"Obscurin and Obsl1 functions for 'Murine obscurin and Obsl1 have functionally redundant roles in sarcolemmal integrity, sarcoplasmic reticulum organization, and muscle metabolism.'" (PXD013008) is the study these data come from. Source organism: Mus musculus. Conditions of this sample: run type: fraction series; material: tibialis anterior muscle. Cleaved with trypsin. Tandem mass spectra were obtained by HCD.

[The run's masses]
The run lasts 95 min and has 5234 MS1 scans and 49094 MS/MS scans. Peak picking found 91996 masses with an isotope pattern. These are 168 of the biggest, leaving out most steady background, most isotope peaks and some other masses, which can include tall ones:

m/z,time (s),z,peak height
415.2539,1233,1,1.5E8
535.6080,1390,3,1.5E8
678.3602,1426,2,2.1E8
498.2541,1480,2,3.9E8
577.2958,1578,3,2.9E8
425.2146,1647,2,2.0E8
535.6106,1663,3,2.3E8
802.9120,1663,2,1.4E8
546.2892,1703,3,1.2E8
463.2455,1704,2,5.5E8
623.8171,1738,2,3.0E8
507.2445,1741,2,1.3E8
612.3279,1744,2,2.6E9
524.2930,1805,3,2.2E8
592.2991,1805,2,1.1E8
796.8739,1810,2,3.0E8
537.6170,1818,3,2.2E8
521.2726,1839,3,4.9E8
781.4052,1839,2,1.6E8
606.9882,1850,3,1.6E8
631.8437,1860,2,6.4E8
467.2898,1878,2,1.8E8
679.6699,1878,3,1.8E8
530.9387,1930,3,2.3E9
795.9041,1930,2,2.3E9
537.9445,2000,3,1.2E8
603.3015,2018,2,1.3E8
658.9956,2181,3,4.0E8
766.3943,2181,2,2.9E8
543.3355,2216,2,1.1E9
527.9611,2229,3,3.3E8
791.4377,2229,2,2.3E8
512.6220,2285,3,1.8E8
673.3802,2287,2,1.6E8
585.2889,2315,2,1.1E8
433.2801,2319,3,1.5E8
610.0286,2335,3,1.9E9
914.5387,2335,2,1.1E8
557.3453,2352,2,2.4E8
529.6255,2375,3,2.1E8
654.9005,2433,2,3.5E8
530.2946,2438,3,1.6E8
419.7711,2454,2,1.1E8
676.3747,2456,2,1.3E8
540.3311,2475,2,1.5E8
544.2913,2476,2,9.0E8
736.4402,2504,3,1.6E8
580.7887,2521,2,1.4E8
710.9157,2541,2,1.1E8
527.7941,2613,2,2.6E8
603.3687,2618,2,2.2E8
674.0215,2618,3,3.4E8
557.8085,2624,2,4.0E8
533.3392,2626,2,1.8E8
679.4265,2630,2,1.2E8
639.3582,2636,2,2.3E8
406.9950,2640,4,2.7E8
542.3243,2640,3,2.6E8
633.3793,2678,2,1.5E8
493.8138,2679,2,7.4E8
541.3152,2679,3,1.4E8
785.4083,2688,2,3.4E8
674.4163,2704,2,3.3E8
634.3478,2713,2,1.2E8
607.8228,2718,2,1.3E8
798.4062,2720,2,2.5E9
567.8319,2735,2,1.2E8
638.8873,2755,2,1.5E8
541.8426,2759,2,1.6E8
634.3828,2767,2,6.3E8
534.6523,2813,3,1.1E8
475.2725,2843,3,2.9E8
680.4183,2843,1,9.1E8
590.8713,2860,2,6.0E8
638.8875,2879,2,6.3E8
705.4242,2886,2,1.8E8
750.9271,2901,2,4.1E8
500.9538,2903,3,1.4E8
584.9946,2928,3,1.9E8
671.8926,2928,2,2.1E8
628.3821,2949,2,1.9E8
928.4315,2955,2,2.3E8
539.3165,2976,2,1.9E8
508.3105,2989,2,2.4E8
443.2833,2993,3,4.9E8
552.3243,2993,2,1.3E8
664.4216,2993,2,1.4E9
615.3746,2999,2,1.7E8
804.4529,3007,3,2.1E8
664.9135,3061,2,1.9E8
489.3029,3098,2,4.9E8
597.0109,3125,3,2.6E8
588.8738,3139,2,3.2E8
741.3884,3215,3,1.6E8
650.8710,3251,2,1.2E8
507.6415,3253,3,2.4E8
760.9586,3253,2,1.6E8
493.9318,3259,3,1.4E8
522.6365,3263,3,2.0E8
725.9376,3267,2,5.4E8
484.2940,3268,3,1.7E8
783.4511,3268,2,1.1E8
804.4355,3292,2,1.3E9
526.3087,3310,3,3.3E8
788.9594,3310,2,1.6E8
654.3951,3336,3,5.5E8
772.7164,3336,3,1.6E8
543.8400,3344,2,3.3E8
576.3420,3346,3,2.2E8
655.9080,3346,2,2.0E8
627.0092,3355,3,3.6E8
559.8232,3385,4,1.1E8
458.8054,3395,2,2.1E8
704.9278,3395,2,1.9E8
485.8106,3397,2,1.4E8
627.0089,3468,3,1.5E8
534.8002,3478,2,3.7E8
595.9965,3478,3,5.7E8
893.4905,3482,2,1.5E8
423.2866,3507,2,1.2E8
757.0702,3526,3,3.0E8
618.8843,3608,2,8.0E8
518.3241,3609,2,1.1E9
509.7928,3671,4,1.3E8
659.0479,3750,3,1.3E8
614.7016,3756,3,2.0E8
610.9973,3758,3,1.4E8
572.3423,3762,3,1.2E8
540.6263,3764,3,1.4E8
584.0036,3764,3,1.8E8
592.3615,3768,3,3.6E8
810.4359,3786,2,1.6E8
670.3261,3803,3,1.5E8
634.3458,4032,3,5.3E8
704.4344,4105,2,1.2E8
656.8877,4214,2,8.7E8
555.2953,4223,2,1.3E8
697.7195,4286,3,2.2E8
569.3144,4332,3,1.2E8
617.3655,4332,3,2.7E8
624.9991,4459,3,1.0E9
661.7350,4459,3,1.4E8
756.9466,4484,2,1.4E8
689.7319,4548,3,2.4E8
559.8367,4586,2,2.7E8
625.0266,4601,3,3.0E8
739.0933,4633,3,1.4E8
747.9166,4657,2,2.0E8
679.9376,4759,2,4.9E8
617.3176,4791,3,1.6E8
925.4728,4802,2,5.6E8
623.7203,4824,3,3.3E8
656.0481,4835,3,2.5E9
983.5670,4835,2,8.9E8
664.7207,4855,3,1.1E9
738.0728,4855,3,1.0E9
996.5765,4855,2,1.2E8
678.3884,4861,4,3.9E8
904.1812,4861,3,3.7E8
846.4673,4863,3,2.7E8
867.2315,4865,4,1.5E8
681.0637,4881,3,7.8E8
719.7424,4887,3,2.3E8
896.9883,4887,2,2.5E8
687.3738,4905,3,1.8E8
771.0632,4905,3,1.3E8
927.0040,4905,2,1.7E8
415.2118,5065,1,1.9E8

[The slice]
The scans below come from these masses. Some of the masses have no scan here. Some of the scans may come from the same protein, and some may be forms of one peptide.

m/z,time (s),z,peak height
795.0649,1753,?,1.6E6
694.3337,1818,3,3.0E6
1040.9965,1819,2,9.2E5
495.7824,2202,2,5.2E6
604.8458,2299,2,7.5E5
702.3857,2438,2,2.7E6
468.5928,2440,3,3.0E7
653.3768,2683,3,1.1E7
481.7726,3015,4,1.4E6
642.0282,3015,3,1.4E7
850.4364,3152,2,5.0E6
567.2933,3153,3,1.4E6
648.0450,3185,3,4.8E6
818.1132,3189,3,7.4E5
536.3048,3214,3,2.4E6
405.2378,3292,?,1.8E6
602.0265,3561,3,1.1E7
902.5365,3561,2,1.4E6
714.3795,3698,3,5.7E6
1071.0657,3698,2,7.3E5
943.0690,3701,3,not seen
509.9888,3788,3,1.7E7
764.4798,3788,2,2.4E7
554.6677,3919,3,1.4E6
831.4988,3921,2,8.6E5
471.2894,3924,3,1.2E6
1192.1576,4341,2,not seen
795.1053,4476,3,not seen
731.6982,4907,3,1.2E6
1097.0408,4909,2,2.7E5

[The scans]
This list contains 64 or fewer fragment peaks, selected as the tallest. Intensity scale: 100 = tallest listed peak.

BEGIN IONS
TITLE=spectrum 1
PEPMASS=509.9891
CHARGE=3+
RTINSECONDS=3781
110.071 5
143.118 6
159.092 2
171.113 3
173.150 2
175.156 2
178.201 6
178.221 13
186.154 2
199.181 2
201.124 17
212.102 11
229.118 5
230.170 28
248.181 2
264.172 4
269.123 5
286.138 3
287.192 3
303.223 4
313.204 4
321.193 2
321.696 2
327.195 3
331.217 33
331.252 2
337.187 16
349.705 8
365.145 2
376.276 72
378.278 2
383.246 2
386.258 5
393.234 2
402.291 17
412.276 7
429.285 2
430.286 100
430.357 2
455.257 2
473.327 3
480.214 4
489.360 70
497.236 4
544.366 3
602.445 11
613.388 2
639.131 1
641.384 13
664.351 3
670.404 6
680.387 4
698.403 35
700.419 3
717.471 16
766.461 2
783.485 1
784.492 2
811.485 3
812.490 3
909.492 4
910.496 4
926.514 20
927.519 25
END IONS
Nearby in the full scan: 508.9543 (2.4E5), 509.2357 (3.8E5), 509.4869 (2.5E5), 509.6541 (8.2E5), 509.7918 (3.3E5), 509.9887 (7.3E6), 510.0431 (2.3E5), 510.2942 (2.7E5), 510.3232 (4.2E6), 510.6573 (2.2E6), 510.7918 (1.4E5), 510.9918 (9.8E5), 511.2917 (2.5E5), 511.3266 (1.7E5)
Peak labels: 376.276: y1, 489.360: y2, 602.445: y3, 717.471: y4, 331.217: b1, 430.286: b2, 641.384: b4, 698.403: b5, 811.485: b6, 926.514: b7, 412.276: b2-18, 680.387: b5-18, 909.492: b7-17, 303.223: a1, 402.291: a2, 613.388: a4, 670.404: a5, 143.118: int(GL-28), 171.113: int(GL), 201.124: int(LD-28), 212.102: int(PN), 229.118: int(LD), 269.123: int(PNG), 286.138: int(GLD), 497.236: int(PNGLD), 230.170: cleaved tag, 910.496: b7-17 isotope
Call: [TMT6plex]-TVPNGLDILK[TMT6plex]
Confidence: almost certain
Source protein: Glycogen debranching enzyme (Agl, F8VPN4)

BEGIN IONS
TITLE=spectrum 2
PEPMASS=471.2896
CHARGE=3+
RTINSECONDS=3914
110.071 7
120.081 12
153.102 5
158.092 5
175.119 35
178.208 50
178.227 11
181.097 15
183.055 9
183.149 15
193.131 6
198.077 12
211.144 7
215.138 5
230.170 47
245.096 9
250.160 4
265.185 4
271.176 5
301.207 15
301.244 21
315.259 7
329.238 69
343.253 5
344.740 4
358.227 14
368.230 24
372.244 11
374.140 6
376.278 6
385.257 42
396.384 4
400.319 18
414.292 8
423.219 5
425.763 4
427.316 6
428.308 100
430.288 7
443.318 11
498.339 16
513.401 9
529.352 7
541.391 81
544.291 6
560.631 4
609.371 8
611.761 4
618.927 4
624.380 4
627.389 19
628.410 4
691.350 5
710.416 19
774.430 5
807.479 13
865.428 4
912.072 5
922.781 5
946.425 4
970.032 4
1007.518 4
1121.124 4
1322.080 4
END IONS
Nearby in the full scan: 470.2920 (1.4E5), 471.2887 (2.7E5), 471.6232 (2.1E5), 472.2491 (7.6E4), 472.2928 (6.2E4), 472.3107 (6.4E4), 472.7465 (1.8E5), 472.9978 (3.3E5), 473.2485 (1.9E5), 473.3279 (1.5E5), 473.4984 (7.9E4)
Peak labels: 175.119: y1, 385.257: y3, 193.131: y3^2+, 498.339: y4, 627.389: y5, 329.238: b1, 428.308: b2, 541.391: b3, 158.092: y1-17, 271.176: y2-17, 368.230: y3-17, 609.371: y5-18, 710.416: y6-64, 301.244: a1, 513.401: a3, 183.149: int(LP-28), 211.144: int(LP), 245.096: int(PM[Oxidation]), 374.140: int(PM[Oxidation]E), 230.170: cleaved tag
Call: [TMT6plex]-VVLPM[Oxidation]ELPIR
Confidence: almost certain
Source protein: Cytochrome c oxidase subunit 2 (Mtco2, P00405)

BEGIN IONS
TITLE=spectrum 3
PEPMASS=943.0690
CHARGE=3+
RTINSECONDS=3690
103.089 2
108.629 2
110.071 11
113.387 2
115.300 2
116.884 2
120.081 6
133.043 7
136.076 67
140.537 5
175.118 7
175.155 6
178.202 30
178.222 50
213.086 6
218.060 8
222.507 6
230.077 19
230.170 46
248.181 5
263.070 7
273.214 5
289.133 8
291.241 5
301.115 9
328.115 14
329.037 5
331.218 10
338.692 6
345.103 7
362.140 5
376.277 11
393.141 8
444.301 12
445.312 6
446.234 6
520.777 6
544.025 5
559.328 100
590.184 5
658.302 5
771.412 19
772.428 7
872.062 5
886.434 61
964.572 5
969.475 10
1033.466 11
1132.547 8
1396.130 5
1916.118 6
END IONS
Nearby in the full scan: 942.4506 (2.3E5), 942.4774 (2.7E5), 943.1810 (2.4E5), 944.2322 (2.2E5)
Peak labels: 331.218: b1, 444.301: b2, 559.328: b3, 771.412: b5, 886.434: b6, 1033.466: b7, 1132.547: b8, 393.141: y3-18, 969.475: b7-64, 213.086: int(DP), 218.060: int(C[Carbamidomethyl]G), 230.077: int(DN), 263.070: int(DM[Oxidation]), 301.115: int(DNA), 328.115: int(DPD), 345.103: int(DND), 362.140: int(DM[Oxidation]V), 133.043: immonium C(cam), 136.076: immonium Y, 230.170: cleaved tag
Call: [TMT6plex]-TLDPDDM[Oxidation]VYC[Carbamidomethyl]GVYDNALDNDNY
Confidence: highly likely
Source protein: Glycogen debranching enzyme (Agl, F8VPN4)

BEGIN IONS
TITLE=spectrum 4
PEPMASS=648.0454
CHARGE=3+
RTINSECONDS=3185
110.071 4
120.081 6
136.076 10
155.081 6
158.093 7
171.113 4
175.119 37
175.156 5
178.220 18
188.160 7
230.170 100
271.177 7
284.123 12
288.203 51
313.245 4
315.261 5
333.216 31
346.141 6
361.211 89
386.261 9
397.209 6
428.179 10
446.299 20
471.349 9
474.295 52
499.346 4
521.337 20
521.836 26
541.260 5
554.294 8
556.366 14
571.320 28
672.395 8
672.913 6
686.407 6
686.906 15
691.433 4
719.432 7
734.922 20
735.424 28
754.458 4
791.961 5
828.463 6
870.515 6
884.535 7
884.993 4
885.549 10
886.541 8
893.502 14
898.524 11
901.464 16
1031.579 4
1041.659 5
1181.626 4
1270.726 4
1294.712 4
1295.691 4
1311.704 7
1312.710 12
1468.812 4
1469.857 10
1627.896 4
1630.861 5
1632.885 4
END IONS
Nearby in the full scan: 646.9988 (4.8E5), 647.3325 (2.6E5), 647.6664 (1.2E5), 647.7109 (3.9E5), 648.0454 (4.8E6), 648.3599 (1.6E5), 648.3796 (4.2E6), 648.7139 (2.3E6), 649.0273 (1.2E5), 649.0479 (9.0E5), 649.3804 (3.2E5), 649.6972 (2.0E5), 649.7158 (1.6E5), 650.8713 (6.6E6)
Peak labels: 175.119: y1, 288.203: y2, 571.320: y5, 1041.659: y7, 521.337: y7^2+, 1270.726: y9, 361.211: b1, 474.295: b2, 672.395: b4, 901.464: b6, 686.407: b8^2+, 158.093: y1-17, 271.177: y2-17, 554.294: y5-17, 333.216: a1, 446.299: a2, 155.081: int(PG), 284.123: int(PGE), 397.209: int(PGEL), 428.179: int(PTND), 471.349: int(LK[TMT6plex]), 541.260: int(PTNDL), 898.524: int(PTNDLK[TMT6plex]), 230.170: cleaved tag, 521.836: y7^2+ isotope
Call: [TMT6plex]-MIPTNDLK[TMT6plex]PGELR
Confidence: almost certain
Source protein: Cytochrome c oxidase subunit 2 (Mtco2, P00405)

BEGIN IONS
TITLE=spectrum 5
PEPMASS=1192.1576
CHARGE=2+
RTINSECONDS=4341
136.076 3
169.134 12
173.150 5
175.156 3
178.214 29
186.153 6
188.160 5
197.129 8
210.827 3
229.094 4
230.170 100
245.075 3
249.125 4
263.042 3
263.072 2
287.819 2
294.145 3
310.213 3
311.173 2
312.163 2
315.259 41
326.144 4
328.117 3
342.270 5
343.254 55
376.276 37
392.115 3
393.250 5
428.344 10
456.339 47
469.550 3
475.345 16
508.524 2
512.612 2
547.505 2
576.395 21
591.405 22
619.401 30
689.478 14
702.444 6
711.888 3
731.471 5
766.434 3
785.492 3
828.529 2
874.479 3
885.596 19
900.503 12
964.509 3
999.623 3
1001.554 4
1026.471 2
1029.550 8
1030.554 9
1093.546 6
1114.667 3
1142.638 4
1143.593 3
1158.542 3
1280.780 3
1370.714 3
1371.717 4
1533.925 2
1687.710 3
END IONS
Peak labels: 376.276: y1, 475.345: y2, 576.395: y3, 689.478: y4, 885.596: y6, 999.623: y7, 343.254: b1, 456.339: b2, 619.401: b3, 766.434: b4, 1093.546: b7-64, 315.259: a1, 428.344: a2, 591.405: a3, 169.134: int(PV-28), 197.129: int(PV), 229.094: int(NN), 245.075: int(DE), 263.072: int(M[Oxidation]D), 310.213: int(PVL), 311.173: int(NPV), 326.144: int(NNP), 392.115: int(M[Oxidation]DE), 136.076: immonium Y, 230.170: cleaved tag
Call: [TMT6plex]-ILYM[Oxidation]M[Oxidation]DEINNPVLTVK[TMT6plex]
Confidence: almost certain
Source protein: Cytochrome c oxidase subunit 2 (Mtco2, P00405)

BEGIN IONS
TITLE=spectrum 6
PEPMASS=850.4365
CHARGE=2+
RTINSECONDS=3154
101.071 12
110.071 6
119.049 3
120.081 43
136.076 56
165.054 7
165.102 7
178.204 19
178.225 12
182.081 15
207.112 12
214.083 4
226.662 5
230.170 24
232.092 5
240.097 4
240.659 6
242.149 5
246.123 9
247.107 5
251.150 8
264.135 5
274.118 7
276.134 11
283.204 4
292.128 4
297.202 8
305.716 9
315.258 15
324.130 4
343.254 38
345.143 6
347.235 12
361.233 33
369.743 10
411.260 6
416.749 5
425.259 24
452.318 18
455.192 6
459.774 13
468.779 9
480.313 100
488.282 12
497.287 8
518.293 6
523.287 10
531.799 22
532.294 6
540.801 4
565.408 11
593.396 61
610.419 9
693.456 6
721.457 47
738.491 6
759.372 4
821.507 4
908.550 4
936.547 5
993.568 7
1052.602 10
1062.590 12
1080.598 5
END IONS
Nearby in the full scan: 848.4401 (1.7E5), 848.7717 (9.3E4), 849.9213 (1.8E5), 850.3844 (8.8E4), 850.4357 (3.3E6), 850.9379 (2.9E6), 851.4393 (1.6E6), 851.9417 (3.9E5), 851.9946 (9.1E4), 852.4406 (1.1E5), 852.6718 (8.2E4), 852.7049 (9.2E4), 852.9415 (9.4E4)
Peak labels: 182.081: y1, 345.143: y2, 343.254: b1, 480.313: b2, 593.396: b3, 721.457: b4, 936.547: b6, 468.779: b6^2+, 993.568: b7, 497.287: b7^2+, 1080.598: b8, 540.801: b8^2+, 455.192: y3-18, 459.774: b6-18^2+, 488.282: b7-18^2+, 1062.590: b8-18, 531.799: b8-18^2+, 532.294: b8-17^2+, 315.258: a1, 452.318: a2, 693.456: a4, 908.550: a6, 1052.602: a8, 214.083: int(SGS-18), 232.092: int(SGS), 242.149: int(LQ), 251.150: int(HL), 264.135: int(QY-28), 276.134: int(FQ), 292.128: int(QY), 101.071: immonium Q, 110.071: immonium H, 120.081: immonium F, 136.076: immonium Y, 230.170: cleaved tag
Call: [TMT6plex]-LHLQQSGSFQYY
Confidence: almost certain
Source protein: Glycogen debranching enzyme (Agl, F8VPN4)

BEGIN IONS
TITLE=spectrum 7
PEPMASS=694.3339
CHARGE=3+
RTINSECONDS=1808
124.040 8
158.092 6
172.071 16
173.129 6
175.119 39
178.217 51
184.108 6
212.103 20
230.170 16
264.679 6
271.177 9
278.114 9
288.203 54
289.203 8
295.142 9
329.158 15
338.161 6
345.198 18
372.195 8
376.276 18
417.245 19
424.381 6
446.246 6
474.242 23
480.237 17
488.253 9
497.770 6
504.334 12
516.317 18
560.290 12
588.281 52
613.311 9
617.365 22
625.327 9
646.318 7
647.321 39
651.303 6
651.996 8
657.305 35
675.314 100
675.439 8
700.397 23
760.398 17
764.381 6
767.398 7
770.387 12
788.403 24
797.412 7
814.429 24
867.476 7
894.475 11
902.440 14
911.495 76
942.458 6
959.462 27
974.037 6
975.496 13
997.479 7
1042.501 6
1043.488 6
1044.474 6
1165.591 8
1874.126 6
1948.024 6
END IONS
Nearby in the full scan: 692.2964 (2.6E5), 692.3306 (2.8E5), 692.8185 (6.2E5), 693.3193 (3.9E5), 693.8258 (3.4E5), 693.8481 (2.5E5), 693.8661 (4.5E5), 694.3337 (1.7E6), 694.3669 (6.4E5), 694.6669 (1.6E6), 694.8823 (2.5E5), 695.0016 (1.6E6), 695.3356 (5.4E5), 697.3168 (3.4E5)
Peak labels: 175.119: y1, 288.203: y2, 417.245: y3, 516.317: y4, 617.365: y5, 975.496: y8, 488.253: y8^2+, 345.198: b1, 474.242: b2, 588.281: b3, 675.314: b4, 788.403: b5, 902.440: b6, 959.462: b7, 158.092: y1-17, 271.177: y2-17, 700.397: y6-64, 911.495: y8-64, 657.305: b4-18, 770.387: b5-18, 1042.501: b8-64, 446.246: a2, 560.290: a3, 647.321: a4, 172.071: int(NG), 184.108: int(PN-28), 212.103: int(PN), 230.170: cleaved tag
Call: [TMT6plex]-DENSINGM[Oxidation]PNM[Oxidation]TVELR
Confidence: almost certain
Source protein: Glycogen debranching enzyme (Agl, F8VPN4)

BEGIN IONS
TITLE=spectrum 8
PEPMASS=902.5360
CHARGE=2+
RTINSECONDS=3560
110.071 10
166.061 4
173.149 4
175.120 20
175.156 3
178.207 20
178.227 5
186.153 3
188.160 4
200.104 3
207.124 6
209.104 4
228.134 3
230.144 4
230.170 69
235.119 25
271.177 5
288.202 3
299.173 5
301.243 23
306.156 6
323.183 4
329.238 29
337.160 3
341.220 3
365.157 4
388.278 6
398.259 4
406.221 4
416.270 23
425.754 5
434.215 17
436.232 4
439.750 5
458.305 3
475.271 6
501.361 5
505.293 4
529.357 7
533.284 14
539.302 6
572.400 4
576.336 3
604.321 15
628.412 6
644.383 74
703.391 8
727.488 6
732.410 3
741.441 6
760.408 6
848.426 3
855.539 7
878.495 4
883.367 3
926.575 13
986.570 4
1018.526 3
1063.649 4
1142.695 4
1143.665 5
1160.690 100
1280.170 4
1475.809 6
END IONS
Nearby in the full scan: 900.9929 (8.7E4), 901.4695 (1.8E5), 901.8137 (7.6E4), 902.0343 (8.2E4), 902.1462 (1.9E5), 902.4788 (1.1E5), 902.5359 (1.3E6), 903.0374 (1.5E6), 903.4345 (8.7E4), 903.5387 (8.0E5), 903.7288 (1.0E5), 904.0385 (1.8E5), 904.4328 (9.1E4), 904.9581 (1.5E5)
Peak labels: 175.120: y1, 288.202: y2, 458.305: y4, 628.412: y6, 727.488: y7, 855.539: y8, 926.575: y9, 1063.649: y10, 1160.690: y11, 1475.809: y14, 329.238: b1, 416.270: b2, 529.357: b3, 644.383: b4, 741.441: b5, 878.495: b6, 475.271: b7^2+, 539.302: b8^2+, 271.177: y2-17, 1143.665: y11-17, 398.259: b2-18, 301.243: a1, 388.278: a2, 501.361: a3, 200.104: int(AQ), 207.124: int(PH-28), 209.104: int(HA), 228.134: int(QV), 235.119: int(PH), 299.173: int(AQV), 306.156: int(PHA), 337.160: int(HAQ), 341.220: int(AVGI), 434.215: int(PHAQ), 436.232: int(HAQV), 533.284: int(PHAQV), 604.321: int(PHAQVA), 110.071: immonium H, 230.170: cleaved tag
Call: [TMT6plex]-VSLDPHAQVAVGILR
Confidence: almost certain
Source protein: Glycogen debranching enzyme (Agl, F8VPN4)

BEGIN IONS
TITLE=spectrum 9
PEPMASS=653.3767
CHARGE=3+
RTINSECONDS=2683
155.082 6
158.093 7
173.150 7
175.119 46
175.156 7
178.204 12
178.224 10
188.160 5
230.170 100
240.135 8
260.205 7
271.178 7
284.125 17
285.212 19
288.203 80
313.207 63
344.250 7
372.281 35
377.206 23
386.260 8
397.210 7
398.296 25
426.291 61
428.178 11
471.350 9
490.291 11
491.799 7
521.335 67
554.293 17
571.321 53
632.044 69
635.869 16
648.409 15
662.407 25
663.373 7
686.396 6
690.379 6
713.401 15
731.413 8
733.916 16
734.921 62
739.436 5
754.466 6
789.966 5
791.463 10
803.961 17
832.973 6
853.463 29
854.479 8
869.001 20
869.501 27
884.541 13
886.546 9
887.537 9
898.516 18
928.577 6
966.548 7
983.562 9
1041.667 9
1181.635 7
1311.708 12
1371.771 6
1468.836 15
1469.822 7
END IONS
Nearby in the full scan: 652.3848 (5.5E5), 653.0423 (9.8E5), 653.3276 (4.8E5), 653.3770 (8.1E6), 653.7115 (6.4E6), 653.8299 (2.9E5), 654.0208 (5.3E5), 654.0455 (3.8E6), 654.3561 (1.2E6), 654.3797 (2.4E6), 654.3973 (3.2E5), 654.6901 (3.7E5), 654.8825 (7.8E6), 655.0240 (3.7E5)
Against scan 4, the neutral mass is about 15.99 Da heavier. Recurring here: that scan's y1, y2, y5, y7 and y7^2+. Shifted by that mass: that scan's b1 to 377.206, b2 to 490.291.
Peak labels: 175.119: y1, 288.203: y2, 571.321: y5, 928.577: y6, 1041.667: y7, 521.335: y7^2+, 635.869: y9^2+, 1371.771: y10, 686.396: y10^2+, 1468.836: y11, 734.921: y11^2+, 791.463: y12^2+, 377.206: b1, 490.291: b2, 158.093: y1-17, 271.178: y2-17, 554.293: y5-17, 426.291: b2-64, 853.463: b6-64, 966.548: b7-64, 632.044: p-64^3+, 284.125: int(PGE), 397.210: int(PGEL), 428.178: int(PTND), 898.516: int(PTNDLK[TMT6plex]), 230.170: cleaved tag
Call: [TMT6plex]-M[Oxidation]IPTNDLK[TMT6plex]PGELR
Confidence: almost certain
Source protein: Cytochrome c oxidase subunit 2 (Mtco2, P00405)

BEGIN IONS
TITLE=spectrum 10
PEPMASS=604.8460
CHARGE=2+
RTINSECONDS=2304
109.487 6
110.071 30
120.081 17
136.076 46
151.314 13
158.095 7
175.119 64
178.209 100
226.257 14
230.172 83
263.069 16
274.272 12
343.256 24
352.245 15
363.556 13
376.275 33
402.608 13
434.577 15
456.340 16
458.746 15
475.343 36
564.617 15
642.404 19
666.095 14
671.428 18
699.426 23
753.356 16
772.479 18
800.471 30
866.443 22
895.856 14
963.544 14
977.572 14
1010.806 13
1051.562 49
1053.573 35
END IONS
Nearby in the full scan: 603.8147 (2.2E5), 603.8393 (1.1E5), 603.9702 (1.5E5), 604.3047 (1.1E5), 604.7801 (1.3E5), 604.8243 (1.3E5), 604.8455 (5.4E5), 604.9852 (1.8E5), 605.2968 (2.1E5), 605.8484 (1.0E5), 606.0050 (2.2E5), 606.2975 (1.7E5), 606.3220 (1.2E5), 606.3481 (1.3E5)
Peak labels: 175.119: y1, 753.356: y7, 866.443: y8, 343.256: b1, 456.340: b2, 642.404: b4, 699.426: b5, 800.471: b6, 963.544: b7, 158.095: y1-17, 671.428: a5, 772.479: a6, 136.076: immonium Y, 230.172: cleaved tag
Call: [TMT6plex]-LLGEGTYAR
Confidence: almost certain
Source protein: Glycogen debranching enzyme (Agl, F8VPN4)

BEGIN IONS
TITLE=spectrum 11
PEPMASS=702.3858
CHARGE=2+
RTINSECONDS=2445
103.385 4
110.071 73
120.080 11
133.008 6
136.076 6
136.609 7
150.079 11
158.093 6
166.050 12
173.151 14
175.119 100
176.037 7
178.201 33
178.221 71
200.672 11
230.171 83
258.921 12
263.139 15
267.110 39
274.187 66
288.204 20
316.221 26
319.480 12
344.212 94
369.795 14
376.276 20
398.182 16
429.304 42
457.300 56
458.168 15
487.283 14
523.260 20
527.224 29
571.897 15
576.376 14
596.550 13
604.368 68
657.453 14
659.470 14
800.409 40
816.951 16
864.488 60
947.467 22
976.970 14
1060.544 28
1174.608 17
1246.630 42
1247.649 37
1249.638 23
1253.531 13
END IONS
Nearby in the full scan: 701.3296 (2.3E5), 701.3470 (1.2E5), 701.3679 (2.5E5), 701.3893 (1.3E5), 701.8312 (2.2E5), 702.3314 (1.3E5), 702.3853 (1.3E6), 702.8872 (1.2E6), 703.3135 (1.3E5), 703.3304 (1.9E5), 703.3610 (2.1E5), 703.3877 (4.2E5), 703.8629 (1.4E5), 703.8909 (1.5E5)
Peak labels: 175.119: y1, 274.187: y2, 800.409: y6, 947.467: y7, 1060.544: y8, 344.212: b1, 457.300: b2, 604.368: b3, 864.488: b5, 158.093: y1-17, 523.260: y4-17, 316.221: a1, 429.304: a2, 576.376: a3, 267.110: int(HE), 398.182: int(PYH), 527.224: int(PYHE), 110.071: immonium H, 120.080: immonium F, 136.076: immonium Y, 230.171: cleaved tag
Call: [TMT6plex]-NIFPYHEVR
Confidence: almost certain
Source protein: Glycogen debranching enzyme (Agl, F8VPN4)

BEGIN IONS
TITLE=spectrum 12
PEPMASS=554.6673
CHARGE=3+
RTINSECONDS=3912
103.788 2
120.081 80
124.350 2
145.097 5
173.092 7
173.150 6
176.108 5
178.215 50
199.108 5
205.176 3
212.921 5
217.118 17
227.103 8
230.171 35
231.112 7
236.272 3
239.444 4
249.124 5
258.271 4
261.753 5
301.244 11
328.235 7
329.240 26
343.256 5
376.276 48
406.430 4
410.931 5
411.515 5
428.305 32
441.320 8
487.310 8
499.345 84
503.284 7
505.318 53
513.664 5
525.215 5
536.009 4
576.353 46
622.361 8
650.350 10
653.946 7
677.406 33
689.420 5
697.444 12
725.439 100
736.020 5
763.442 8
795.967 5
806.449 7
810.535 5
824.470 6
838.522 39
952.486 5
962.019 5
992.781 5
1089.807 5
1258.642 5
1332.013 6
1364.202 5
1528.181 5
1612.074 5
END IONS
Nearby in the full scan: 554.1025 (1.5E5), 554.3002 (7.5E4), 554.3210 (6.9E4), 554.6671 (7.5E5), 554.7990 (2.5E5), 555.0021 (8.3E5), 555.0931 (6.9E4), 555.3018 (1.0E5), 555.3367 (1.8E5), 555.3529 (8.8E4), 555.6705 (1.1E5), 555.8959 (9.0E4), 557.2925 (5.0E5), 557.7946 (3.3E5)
Peak labels: 376.276: y1, 505.318: y2, 576.353: y3, 677.406: y4, 824.470: y5, 329.240: b1, 428.305: b2, 499.345: b3, 725.439: b5, 838.522: b6, 487.310: y2-18, 301.244: a1, 697.444: a5, 145.097: int(TA-28), 173.092: int(TA), 199.108: int(PE-28), 227.103: int(PE), 231.112: int(FT-18), 249.124: int(FT), 120.081: immonium F, 230.171: cleaved tag
Call: [TMT6plex]-VVAPELFTAEK[TMT6plex]
Confidence: almost certain
Source protein: Glycogen debranching enzyme (Agl, F8VPN4)

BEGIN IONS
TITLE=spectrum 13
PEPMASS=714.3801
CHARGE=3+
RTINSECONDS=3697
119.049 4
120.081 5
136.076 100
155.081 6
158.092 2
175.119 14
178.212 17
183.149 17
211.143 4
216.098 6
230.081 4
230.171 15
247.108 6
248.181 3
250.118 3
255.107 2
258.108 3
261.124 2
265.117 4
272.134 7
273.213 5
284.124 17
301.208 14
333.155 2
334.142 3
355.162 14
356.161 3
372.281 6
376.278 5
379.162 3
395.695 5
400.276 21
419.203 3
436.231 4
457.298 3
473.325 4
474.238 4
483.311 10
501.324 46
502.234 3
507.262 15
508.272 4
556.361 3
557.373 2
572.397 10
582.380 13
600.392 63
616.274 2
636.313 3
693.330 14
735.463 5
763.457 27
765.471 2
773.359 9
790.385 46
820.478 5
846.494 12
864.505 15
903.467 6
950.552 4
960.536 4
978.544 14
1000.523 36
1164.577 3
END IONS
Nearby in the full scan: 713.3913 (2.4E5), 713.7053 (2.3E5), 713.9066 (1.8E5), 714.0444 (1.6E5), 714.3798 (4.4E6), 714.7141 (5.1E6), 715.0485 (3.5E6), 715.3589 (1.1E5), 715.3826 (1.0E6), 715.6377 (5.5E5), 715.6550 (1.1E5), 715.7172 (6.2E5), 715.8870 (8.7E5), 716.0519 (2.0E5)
Peak labels: 175.119: y1, 436.231: y3, 507.262: y4, 636.313: y5, 693.330: y6, 790.385: y7, 395.695: y7^2+, 903.467: y8, 1000.523: y9, 301.208: b1, 400.276: b2, 501.324: b3, 600.392: b4, 763.457: b5, 864.505: b6, 978.544: b7, 158.092: y1-17, 272.134: y2-17, 419.203: y3-17, 773.359: y7-17, 483.311: b3-18, 582.380: b4-18, 846.494: b6-18, 960.536: b7-18, 273.213: a1, 372.281: a2, 473.325: a3, 572.397: a4, 735.463: a5, 950.552: a7, 155.081: int(PG), 183.149: int(PL-28), 211.143: int(PL), 216.098: int(TN), 247.108: int(YT-18), 258.108: int(GEA), 261.124: int(YP), 265.117: int(YT), 284.124: int(PGE), 333.155: int(AFN), 355.162: int(PGEA), 379.162: int(YTN), 616.274: int(PGEAFN), 120.081: immonium F, 136.076: immonium Y, 230.171: cleaved tag
Call: [TMT6plex]-AVTVYTNYPLPGEAFNR
Confidence: almost certain
Source protein: Glycogen debranching enzyme (Agl, F8VPN4)

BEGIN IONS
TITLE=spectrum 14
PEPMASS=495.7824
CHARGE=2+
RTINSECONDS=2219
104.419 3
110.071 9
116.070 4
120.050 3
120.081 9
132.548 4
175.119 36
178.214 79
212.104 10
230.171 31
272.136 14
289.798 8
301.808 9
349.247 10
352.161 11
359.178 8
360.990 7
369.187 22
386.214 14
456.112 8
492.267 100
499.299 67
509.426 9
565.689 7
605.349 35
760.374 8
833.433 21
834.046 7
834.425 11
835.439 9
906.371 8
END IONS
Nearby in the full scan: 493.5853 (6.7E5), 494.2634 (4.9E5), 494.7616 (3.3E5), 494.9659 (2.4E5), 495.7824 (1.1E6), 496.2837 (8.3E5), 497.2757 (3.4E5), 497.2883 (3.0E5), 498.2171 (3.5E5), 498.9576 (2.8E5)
Peak labels: 175.119: y1, 386.214: y4, 499.299: y5, 492.267: b2, 605.349: b3, 272.136: y3-17, 369.187: y4-17, 212.104: int(PGG), 120.081: immonium F, 230.171: cleaved tag
Call: [TMT6plex]-DFLPGGR
Confidence: more likely than not
Source protein: E3 SUMO-protein ligase PIAS2 (Pias2, Q8C5D8), if the peptide is right

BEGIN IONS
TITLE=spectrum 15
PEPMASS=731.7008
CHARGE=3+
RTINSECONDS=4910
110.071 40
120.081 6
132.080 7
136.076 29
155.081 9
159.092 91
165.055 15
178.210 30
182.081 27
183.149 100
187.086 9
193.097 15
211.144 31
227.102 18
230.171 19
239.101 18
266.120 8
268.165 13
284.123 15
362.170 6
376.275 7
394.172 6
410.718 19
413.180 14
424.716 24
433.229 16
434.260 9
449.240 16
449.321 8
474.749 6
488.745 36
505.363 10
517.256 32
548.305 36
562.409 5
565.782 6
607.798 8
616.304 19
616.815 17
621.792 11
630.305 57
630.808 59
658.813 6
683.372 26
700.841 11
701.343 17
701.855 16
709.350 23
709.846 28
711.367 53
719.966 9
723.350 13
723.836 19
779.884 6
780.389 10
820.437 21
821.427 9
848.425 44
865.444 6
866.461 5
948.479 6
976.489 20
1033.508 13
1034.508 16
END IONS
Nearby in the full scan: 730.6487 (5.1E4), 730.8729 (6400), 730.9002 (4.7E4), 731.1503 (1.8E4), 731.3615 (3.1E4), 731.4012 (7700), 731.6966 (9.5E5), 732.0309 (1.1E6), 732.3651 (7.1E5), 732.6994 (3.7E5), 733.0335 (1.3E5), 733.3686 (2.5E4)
Peak labels: 182.081: y1, 239.101: y2, 449.240: y4, 434.260: b2, 548.305: b3, 711.367: b4, 848.425: b5, 424.716: b5^2+, 976.489: b6, 488.745: b6^2+, 1033.508: b7, 517.256: b7^2+, 565.782: b8^2+, 630.305: b9^2+, 723.350: b10^2+, 779.884: b11^2+, 621.792: b9-17^2+, 683.372: a4, 155.081: int(GP), 183.149: int(PI-28), 211.144: int(PI), 227.102: int(PE), 268.165: int(PIG), 284.123: int(GPE), 413.180: int(PEW), 110.071: immonium H, 120.081: immonium F, 136.076: immonium Y, 159.092: immonium W, 230.171: cleaved tag, 630.808: b9^2+ isotope, 780.389: b11^2+ isotope, 1034.508: b7 isotope
Call: [TMT6plex]-GFNYHQGPEWLWPIGY
Confidence: highly likely
Source protein: Glycogen debranching enzyme (Agl, F8VPN4)

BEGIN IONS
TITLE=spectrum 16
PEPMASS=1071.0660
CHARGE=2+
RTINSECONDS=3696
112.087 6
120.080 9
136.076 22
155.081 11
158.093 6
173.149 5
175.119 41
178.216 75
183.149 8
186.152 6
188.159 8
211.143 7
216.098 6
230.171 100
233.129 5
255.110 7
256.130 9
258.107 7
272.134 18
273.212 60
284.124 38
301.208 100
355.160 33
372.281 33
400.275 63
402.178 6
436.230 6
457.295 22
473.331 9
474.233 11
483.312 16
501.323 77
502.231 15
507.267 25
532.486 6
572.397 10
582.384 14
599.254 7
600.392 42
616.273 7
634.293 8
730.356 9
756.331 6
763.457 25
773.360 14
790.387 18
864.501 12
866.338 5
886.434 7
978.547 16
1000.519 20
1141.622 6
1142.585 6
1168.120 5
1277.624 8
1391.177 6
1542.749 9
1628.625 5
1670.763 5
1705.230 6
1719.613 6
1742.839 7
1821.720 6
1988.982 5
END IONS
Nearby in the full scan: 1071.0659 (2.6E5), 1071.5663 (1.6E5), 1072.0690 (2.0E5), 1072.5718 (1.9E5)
Same neutral mass as scan 13, at another charge and at about the same time. Shared peaks include that scan's b5, b6, b7, y1, y3, y4, y7 and y9.
Peak labels: 175.119: y1, 436.230: y3, 507.267: y4, 790.387: y7, 1000.519: y9, 1277.624: y11, 301.208: b1, 400.275: b2, 501.323: b3, 600.392: b4, 763.457: b5, 864.501: b6, 978.547: b7, 1141.622: b8, 158.093: y1-17, 272.134: y2-17, 773.360: y7-17, 886.434: y8-17, 483.312: b3-18, 582.384: b4-18, 273.212: a1, 372.281: a2, 473.331: a3, 572.397: a4, 155.081: int(PG), 183.149: int(PL-28), 211.143: int(PL), 216.098: int(TN), 258.107: int(GEA), 284.124: int(PGE), 355.160: int(PGEA), 502.231: int(PGEAF), 616.273: int(PGEAFN), 112.087: immonium R-17, 120.080: immonium F, 136.076: immonium Y, 230.171: cleaved tag
Call: [TMT6plex]-AVTVYTNYPLPGEAFNR
Confidence: almost certain
Source protein: Glycogen debranching enzyme (Agl, F8VPN4)

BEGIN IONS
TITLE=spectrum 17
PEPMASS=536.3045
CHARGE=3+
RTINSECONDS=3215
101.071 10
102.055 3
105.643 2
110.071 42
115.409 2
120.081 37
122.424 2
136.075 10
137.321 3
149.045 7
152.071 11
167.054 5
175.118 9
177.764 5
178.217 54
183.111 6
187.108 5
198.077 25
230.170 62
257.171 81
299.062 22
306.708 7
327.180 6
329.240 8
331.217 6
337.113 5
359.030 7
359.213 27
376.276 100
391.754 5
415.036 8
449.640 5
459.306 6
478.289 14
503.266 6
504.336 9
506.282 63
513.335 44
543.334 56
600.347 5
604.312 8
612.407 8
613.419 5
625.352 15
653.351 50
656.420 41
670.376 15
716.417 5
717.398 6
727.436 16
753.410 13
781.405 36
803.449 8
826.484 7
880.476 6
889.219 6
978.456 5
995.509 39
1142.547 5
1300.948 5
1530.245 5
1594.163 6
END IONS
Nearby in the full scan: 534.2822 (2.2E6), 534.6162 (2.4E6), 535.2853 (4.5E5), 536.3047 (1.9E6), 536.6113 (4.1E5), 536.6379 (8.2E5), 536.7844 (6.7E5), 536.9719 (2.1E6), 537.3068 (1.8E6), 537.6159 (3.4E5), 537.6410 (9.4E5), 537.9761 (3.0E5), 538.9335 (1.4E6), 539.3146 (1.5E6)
Peak labels: 376.276: y1, 513.335: y2, 257.171: y2^2+, 612.407: y3, 306.708: y3^2+, 727.436: y4, 359.213: b1, 506.282: b2, 653.351: b3, 781.405: b4, 880.476: b5, 995.509: b6, 331.217: a1, 478.289: a2, 625.352: a3, 753.410: a4, 101.071: immonium Q, 102.055: immonium E, 110.071: immonium H, 120.081: immonium F, 230.170: cleaved tag
Call: [TMT6plex]-EFFQVDVHK[TMT6plex]
Confidence: almost certain
Source protein: Glycogen debranching enzyme (Agl, F8VPN4)

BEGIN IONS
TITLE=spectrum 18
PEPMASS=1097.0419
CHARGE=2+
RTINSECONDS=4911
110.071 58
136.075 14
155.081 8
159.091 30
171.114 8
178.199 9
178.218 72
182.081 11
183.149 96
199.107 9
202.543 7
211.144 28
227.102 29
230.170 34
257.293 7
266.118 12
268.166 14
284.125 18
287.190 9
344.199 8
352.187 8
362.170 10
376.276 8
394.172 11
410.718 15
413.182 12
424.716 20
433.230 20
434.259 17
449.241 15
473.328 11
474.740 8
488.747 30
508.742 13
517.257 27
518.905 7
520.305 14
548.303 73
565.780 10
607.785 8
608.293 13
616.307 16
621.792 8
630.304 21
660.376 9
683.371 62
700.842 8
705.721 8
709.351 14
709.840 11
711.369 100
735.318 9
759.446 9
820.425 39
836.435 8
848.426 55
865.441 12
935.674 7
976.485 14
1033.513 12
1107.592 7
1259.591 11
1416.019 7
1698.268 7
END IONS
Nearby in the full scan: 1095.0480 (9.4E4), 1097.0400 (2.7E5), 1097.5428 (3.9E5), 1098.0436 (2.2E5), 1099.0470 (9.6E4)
Same neutral mass as scan 15, in a different charge state and at about the same time. Shared peaks include scan 15's b4, b5, b6, b7, b8^2+, b9^2+, y1 and y4.
Peak labels: 182.081: y1, 352.187: y3, 449.241: y4, 287.190: b1, 434.259: b2, 548.303: b3, 711.369: b4, 848.426: b5, 976.485: b6, 1033.513: b7, 565.780: b8^2+, 1259.591: b9, 630.304: b9^2+, 621.792: b9-17^2+, 520.305: a3, 683.371: a4, 820.425: a5, 268.166: int(PIG), 284.125: int(GPE), 413.182: int(PEW), 110.071: immonium H, 136.075: immonium Y, 159.091: immonium W, 230.170: cleaved tag
Call: [TMT6plex]-GFNYHQGPEWLWPIGY
Confidence: almost certain
Source protein: Glycogen debranching enzyme (Agl, F8VPN4)

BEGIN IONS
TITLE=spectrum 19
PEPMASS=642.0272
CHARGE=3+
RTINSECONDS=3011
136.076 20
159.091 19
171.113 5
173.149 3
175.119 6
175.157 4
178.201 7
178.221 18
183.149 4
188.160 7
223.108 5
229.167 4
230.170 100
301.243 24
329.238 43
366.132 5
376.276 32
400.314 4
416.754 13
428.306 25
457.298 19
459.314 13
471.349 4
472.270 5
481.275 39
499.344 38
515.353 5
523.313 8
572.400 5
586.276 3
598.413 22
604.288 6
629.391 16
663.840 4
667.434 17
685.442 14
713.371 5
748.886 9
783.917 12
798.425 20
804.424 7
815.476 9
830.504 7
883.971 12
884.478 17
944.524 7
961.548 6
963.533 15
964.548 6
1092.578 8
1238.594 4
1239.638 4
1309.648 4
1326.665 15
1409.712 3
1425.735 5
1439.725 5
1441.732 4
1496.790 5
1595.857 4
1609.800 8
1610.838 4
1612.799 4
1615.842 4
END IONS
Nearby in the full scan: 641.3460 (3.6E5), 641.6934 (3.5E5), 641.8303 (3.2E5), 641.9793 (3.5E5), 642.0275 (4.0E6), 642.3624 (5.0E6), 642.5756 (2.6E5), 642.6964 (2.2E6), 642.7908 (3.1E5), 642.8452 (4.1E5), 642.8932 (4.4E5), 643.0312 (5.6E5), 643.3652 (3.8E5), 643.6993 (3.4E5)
Peak labels: 376.276: y1, 416.754: y4^2+, 961.548: y5, 481.275: y5^2+, 1239.638: y7, 1326.665: y8, 663.840: y8^2+, 1425.735: y9, 713.371: y9^2+, 748.886: y10^2+, 1595.857: y11, 798.425: y11^2+, 329.238: b1, 428.306: b2, 499.344: b3, 598.413: b4, 685.442: b5, 963.533: b7, 1092.578: b8, 515.353: y2-17, 629.391: y3-17, 815.476: y4-17, 944.524: y5-17, 472.270: y5-18^2+, 1309.648: y8-17, 667.434: b5-18, 830.504: b6-18, 301.243: a1, 400.314: a2, 471.349: a3, 171.113: int(VA), 366.132: int(SYD), 586.276: int(EWNR), 136.076: immonium Y, 159.091: immonium W, 230.170: cleaved tag
Call: [TMT6plex]-VVAVSYDEWNRK[TMT6plex]
Confidence: almost certain
Source protein: Glycogen debranching enzyme (Agl, F8VPN4)

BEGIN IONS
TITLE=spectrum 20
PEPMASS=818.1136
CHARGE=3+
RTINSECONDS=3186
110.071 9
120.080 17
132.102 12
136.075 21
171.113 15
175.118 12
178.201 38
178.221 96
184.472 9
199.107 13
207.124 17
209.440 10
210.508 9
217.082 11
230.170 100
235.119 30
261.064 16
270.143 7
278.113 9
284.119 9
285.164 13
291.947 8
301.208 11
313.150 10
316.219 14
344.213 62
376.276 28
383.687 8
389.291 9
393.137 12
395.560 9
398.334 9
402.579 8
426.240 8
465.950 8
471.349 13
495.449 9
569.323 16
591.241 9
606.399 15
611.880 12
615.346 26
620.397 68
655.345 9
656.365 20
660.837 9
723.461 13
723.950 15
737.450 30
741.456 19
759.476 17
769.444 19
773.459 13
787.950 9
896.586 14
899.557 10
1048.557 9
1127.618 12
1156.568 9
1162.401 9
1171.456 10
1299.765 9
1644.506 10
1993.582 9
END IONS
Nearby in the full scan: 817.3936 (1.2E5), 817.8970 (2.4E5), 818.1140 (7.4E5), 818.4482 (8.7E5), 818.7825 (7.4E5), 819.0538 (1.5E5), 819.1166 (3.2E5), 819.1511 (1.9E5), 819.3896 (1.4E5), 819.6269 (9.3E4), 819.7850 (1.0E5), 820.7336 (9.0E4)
Peak labels: 132.102: y1, 344.213: b1, 569.323: b3, 656.365: b4, 769.444: b5, 620.397: b7^2+, 737.450: b9^2+, 171.113: y2-18, 611.880: b7-17^2+, 316.219: a1, 270.143: int(APT), 313.150: int(PQS), 591.241: int(PTYND), 110.071: immonium H, 136.075: immonium Y, 230.170: cleaved tag
Call: [TMT6plex]-NPQSILK[TMT6plex]PHAPTYNDEGL
Confidence: highly likely
Source protein: Ubiquinol-cytochrome c reductase complex assembly factor 1 (Uqcc1, Q9CWU6)

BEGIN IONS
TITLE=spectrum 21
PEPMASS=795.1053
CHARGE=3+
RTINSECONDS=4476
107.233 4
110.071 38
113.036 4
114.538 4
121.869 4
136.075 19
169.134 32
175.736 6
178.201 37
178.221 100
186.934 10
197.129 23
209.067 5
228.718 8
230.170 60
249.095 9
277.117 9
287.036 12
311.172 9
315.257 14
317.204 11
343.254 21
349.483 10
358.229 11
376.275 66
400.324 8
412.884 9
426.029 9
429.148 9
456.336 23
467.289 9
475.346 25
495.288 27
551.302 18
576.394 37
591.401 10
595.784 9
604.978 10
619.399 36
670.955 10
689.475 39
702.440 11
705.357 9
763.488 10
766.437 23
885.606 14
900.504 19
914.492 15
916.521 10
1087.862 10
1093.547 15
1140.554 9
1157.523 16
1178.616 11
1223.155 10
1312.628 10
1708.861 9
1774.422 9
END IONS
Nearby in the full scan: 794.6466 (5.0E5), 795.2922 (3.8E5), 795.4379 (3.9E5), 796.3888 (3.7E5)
Same neutral mass as scan 5, at another charge, but 2 min later. The peaks in common include that scan's b2, b3, b4, y1, y2, y3, y4 and y6.
Peak labels: 376.275: y1, 475.346: y2, 576.394: y3, 689.475: y4, 885.606: y6, 343.254: b1, 456.336: b2, 619.399: b3, 766.437: b4, 1157.523: b7, 702.440: b4-64, 1093.547: b7-64, 315.257: a1, 591.401: a3, 311.172: int(NPV), 136.075: immonium Y, 230.170: cleaved tag
Call: [TMT6plex]-ILYM[Oxidation]M[Oxidation]DEINNPVLTVK[TMT6plex]
Confidence: almost certain
Source protein: Cytochrome c oxidase subunit 2 (Mtco2, P00405)

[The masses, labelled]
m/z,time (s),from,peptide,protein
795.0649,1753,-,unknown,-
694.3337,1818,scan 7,[TMT6plex]-DENSINGM[Oxidation]PNM[Oxidation]TVELR,Agl
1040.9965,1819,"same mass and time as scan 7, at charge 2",[TMT6plex]-DENSINGM[Oxidation]PNM[Oxidation]TVELR,Agl
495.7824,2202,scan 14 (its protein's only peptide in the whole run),[TMT6plex]-DFLPGGR (uncertain),"Pias2, if the peptide is right (rests on one peptide)"
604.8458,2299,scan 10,[TMT6plex]-LLGEGTYAR,Agl
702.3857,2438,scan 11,[TMT6plex]-NIFPYHEVR,Agl
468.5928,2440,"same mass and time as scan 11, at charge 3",[TMT6plex]-NIFPYHEVR,Agl
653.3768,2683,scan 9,[TMT6plex]-M[Oxidation]IPTNDLK[TMT6plex]PGELR,Mtco2
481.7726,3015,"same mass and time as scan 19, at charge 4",[TMT6plex]-VVAVSYDEWNRK[TMT6plex],Agl
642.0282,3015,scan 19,[TMT6plex]-VVAVSYDEWNRK[TMT6plex],Agl
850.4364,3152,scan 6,[TMT6plex]-LHLQQSGSFQYY,Agl
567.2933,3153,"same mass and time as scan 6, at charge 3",[TMT6plex]-LHLQQSGSFQYY,Agl
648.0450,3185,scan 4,[TMT6plex]-MIPTNDLK[TMT6plex]PGELR,Mtco2
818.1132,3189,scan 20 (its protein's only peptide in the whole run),[TMT6plex]-NPQSILK[TMT6plex]PHAPTYNDEGL,Uqcc1 (rests on one peptide)
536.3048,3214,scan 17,[TMT6plex]-EFFQVDVHK[TMT6plex],Agl
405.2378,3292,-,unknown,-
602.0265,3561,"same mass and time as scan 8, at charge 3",[TMT6plex]-VSLDPHAQVAVGILR,Agl
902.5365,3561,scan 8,[TMT6plex]-VSLDPHAQVAVGILR,Agl
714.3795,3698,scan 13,[TMT6plex]-AVTVYTNYPLPGEAFNR,Agl
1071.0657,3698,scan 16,[TMT6plex]-AVTVYTNYPLPGEAFNR,Agl
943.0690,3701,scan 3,[TMT6plex]-TLDPDDM[Oxidation]VYC[Carbamidomethyl]GVYDNALDNDNY,Agl
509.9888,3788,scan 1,[TMT6plex]-TVPNGLDILK[TMT6plex],Agl
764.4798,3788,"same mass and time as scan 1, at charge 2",[TMT6plex]-TVPNGLDILK[TMT6plex],Agl
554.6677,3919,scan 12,[TMT6plex]-VVAPELFTAEK[TMT6plex],Agl
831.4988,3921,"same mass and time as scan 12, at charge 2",[TMT6plex]-VVAPELFTAEK[TMT6plex],Agl
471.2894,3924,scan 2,[TMT6plex]-VVLPM[Oxidation]ELPIR,Mtco2
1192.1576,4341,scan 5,[TMT6plex]-ILYM[Oxidation]M[Oxidation]DEINNPVLTVK[TMT6plex],Mtco2
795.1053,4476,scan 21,[TMT6plex]-ILYM[Oxidation]M[Oxidation]DEINNPVLTVK[TMT6plex],Mtco2
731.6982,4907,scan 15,[TMT6plex]-GFNYHQGPEWLWPIGY,Agl
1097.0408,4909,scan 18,[TMT6plex]-GFNYHQGPEWLWPIGY,Agl

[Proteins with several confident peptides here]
- Scans 1, 3, 6, 7, 8, 10, 11, 12, 13, 15, 16, 17, 18 and 19: 12 peptides of Glycogen debranching enzyme (Agl, F8VPN4). These scans cover residues 43-59, 83-94, 300-308, 792-807, 850-864, 1139-1147, 1167-1176, 1304-1312, 1319-1330, 1386-1396, 1416-1437 and 1442-1457 of its 1532 residues.
- Scans 2, 4, 5, 9 and 21: 3 peptides of Cytochrome c oxidase subunit 2 (Mtco2, P00405). These scans cover residues 83-98, 122-134 and 142-151 of its 227 residues.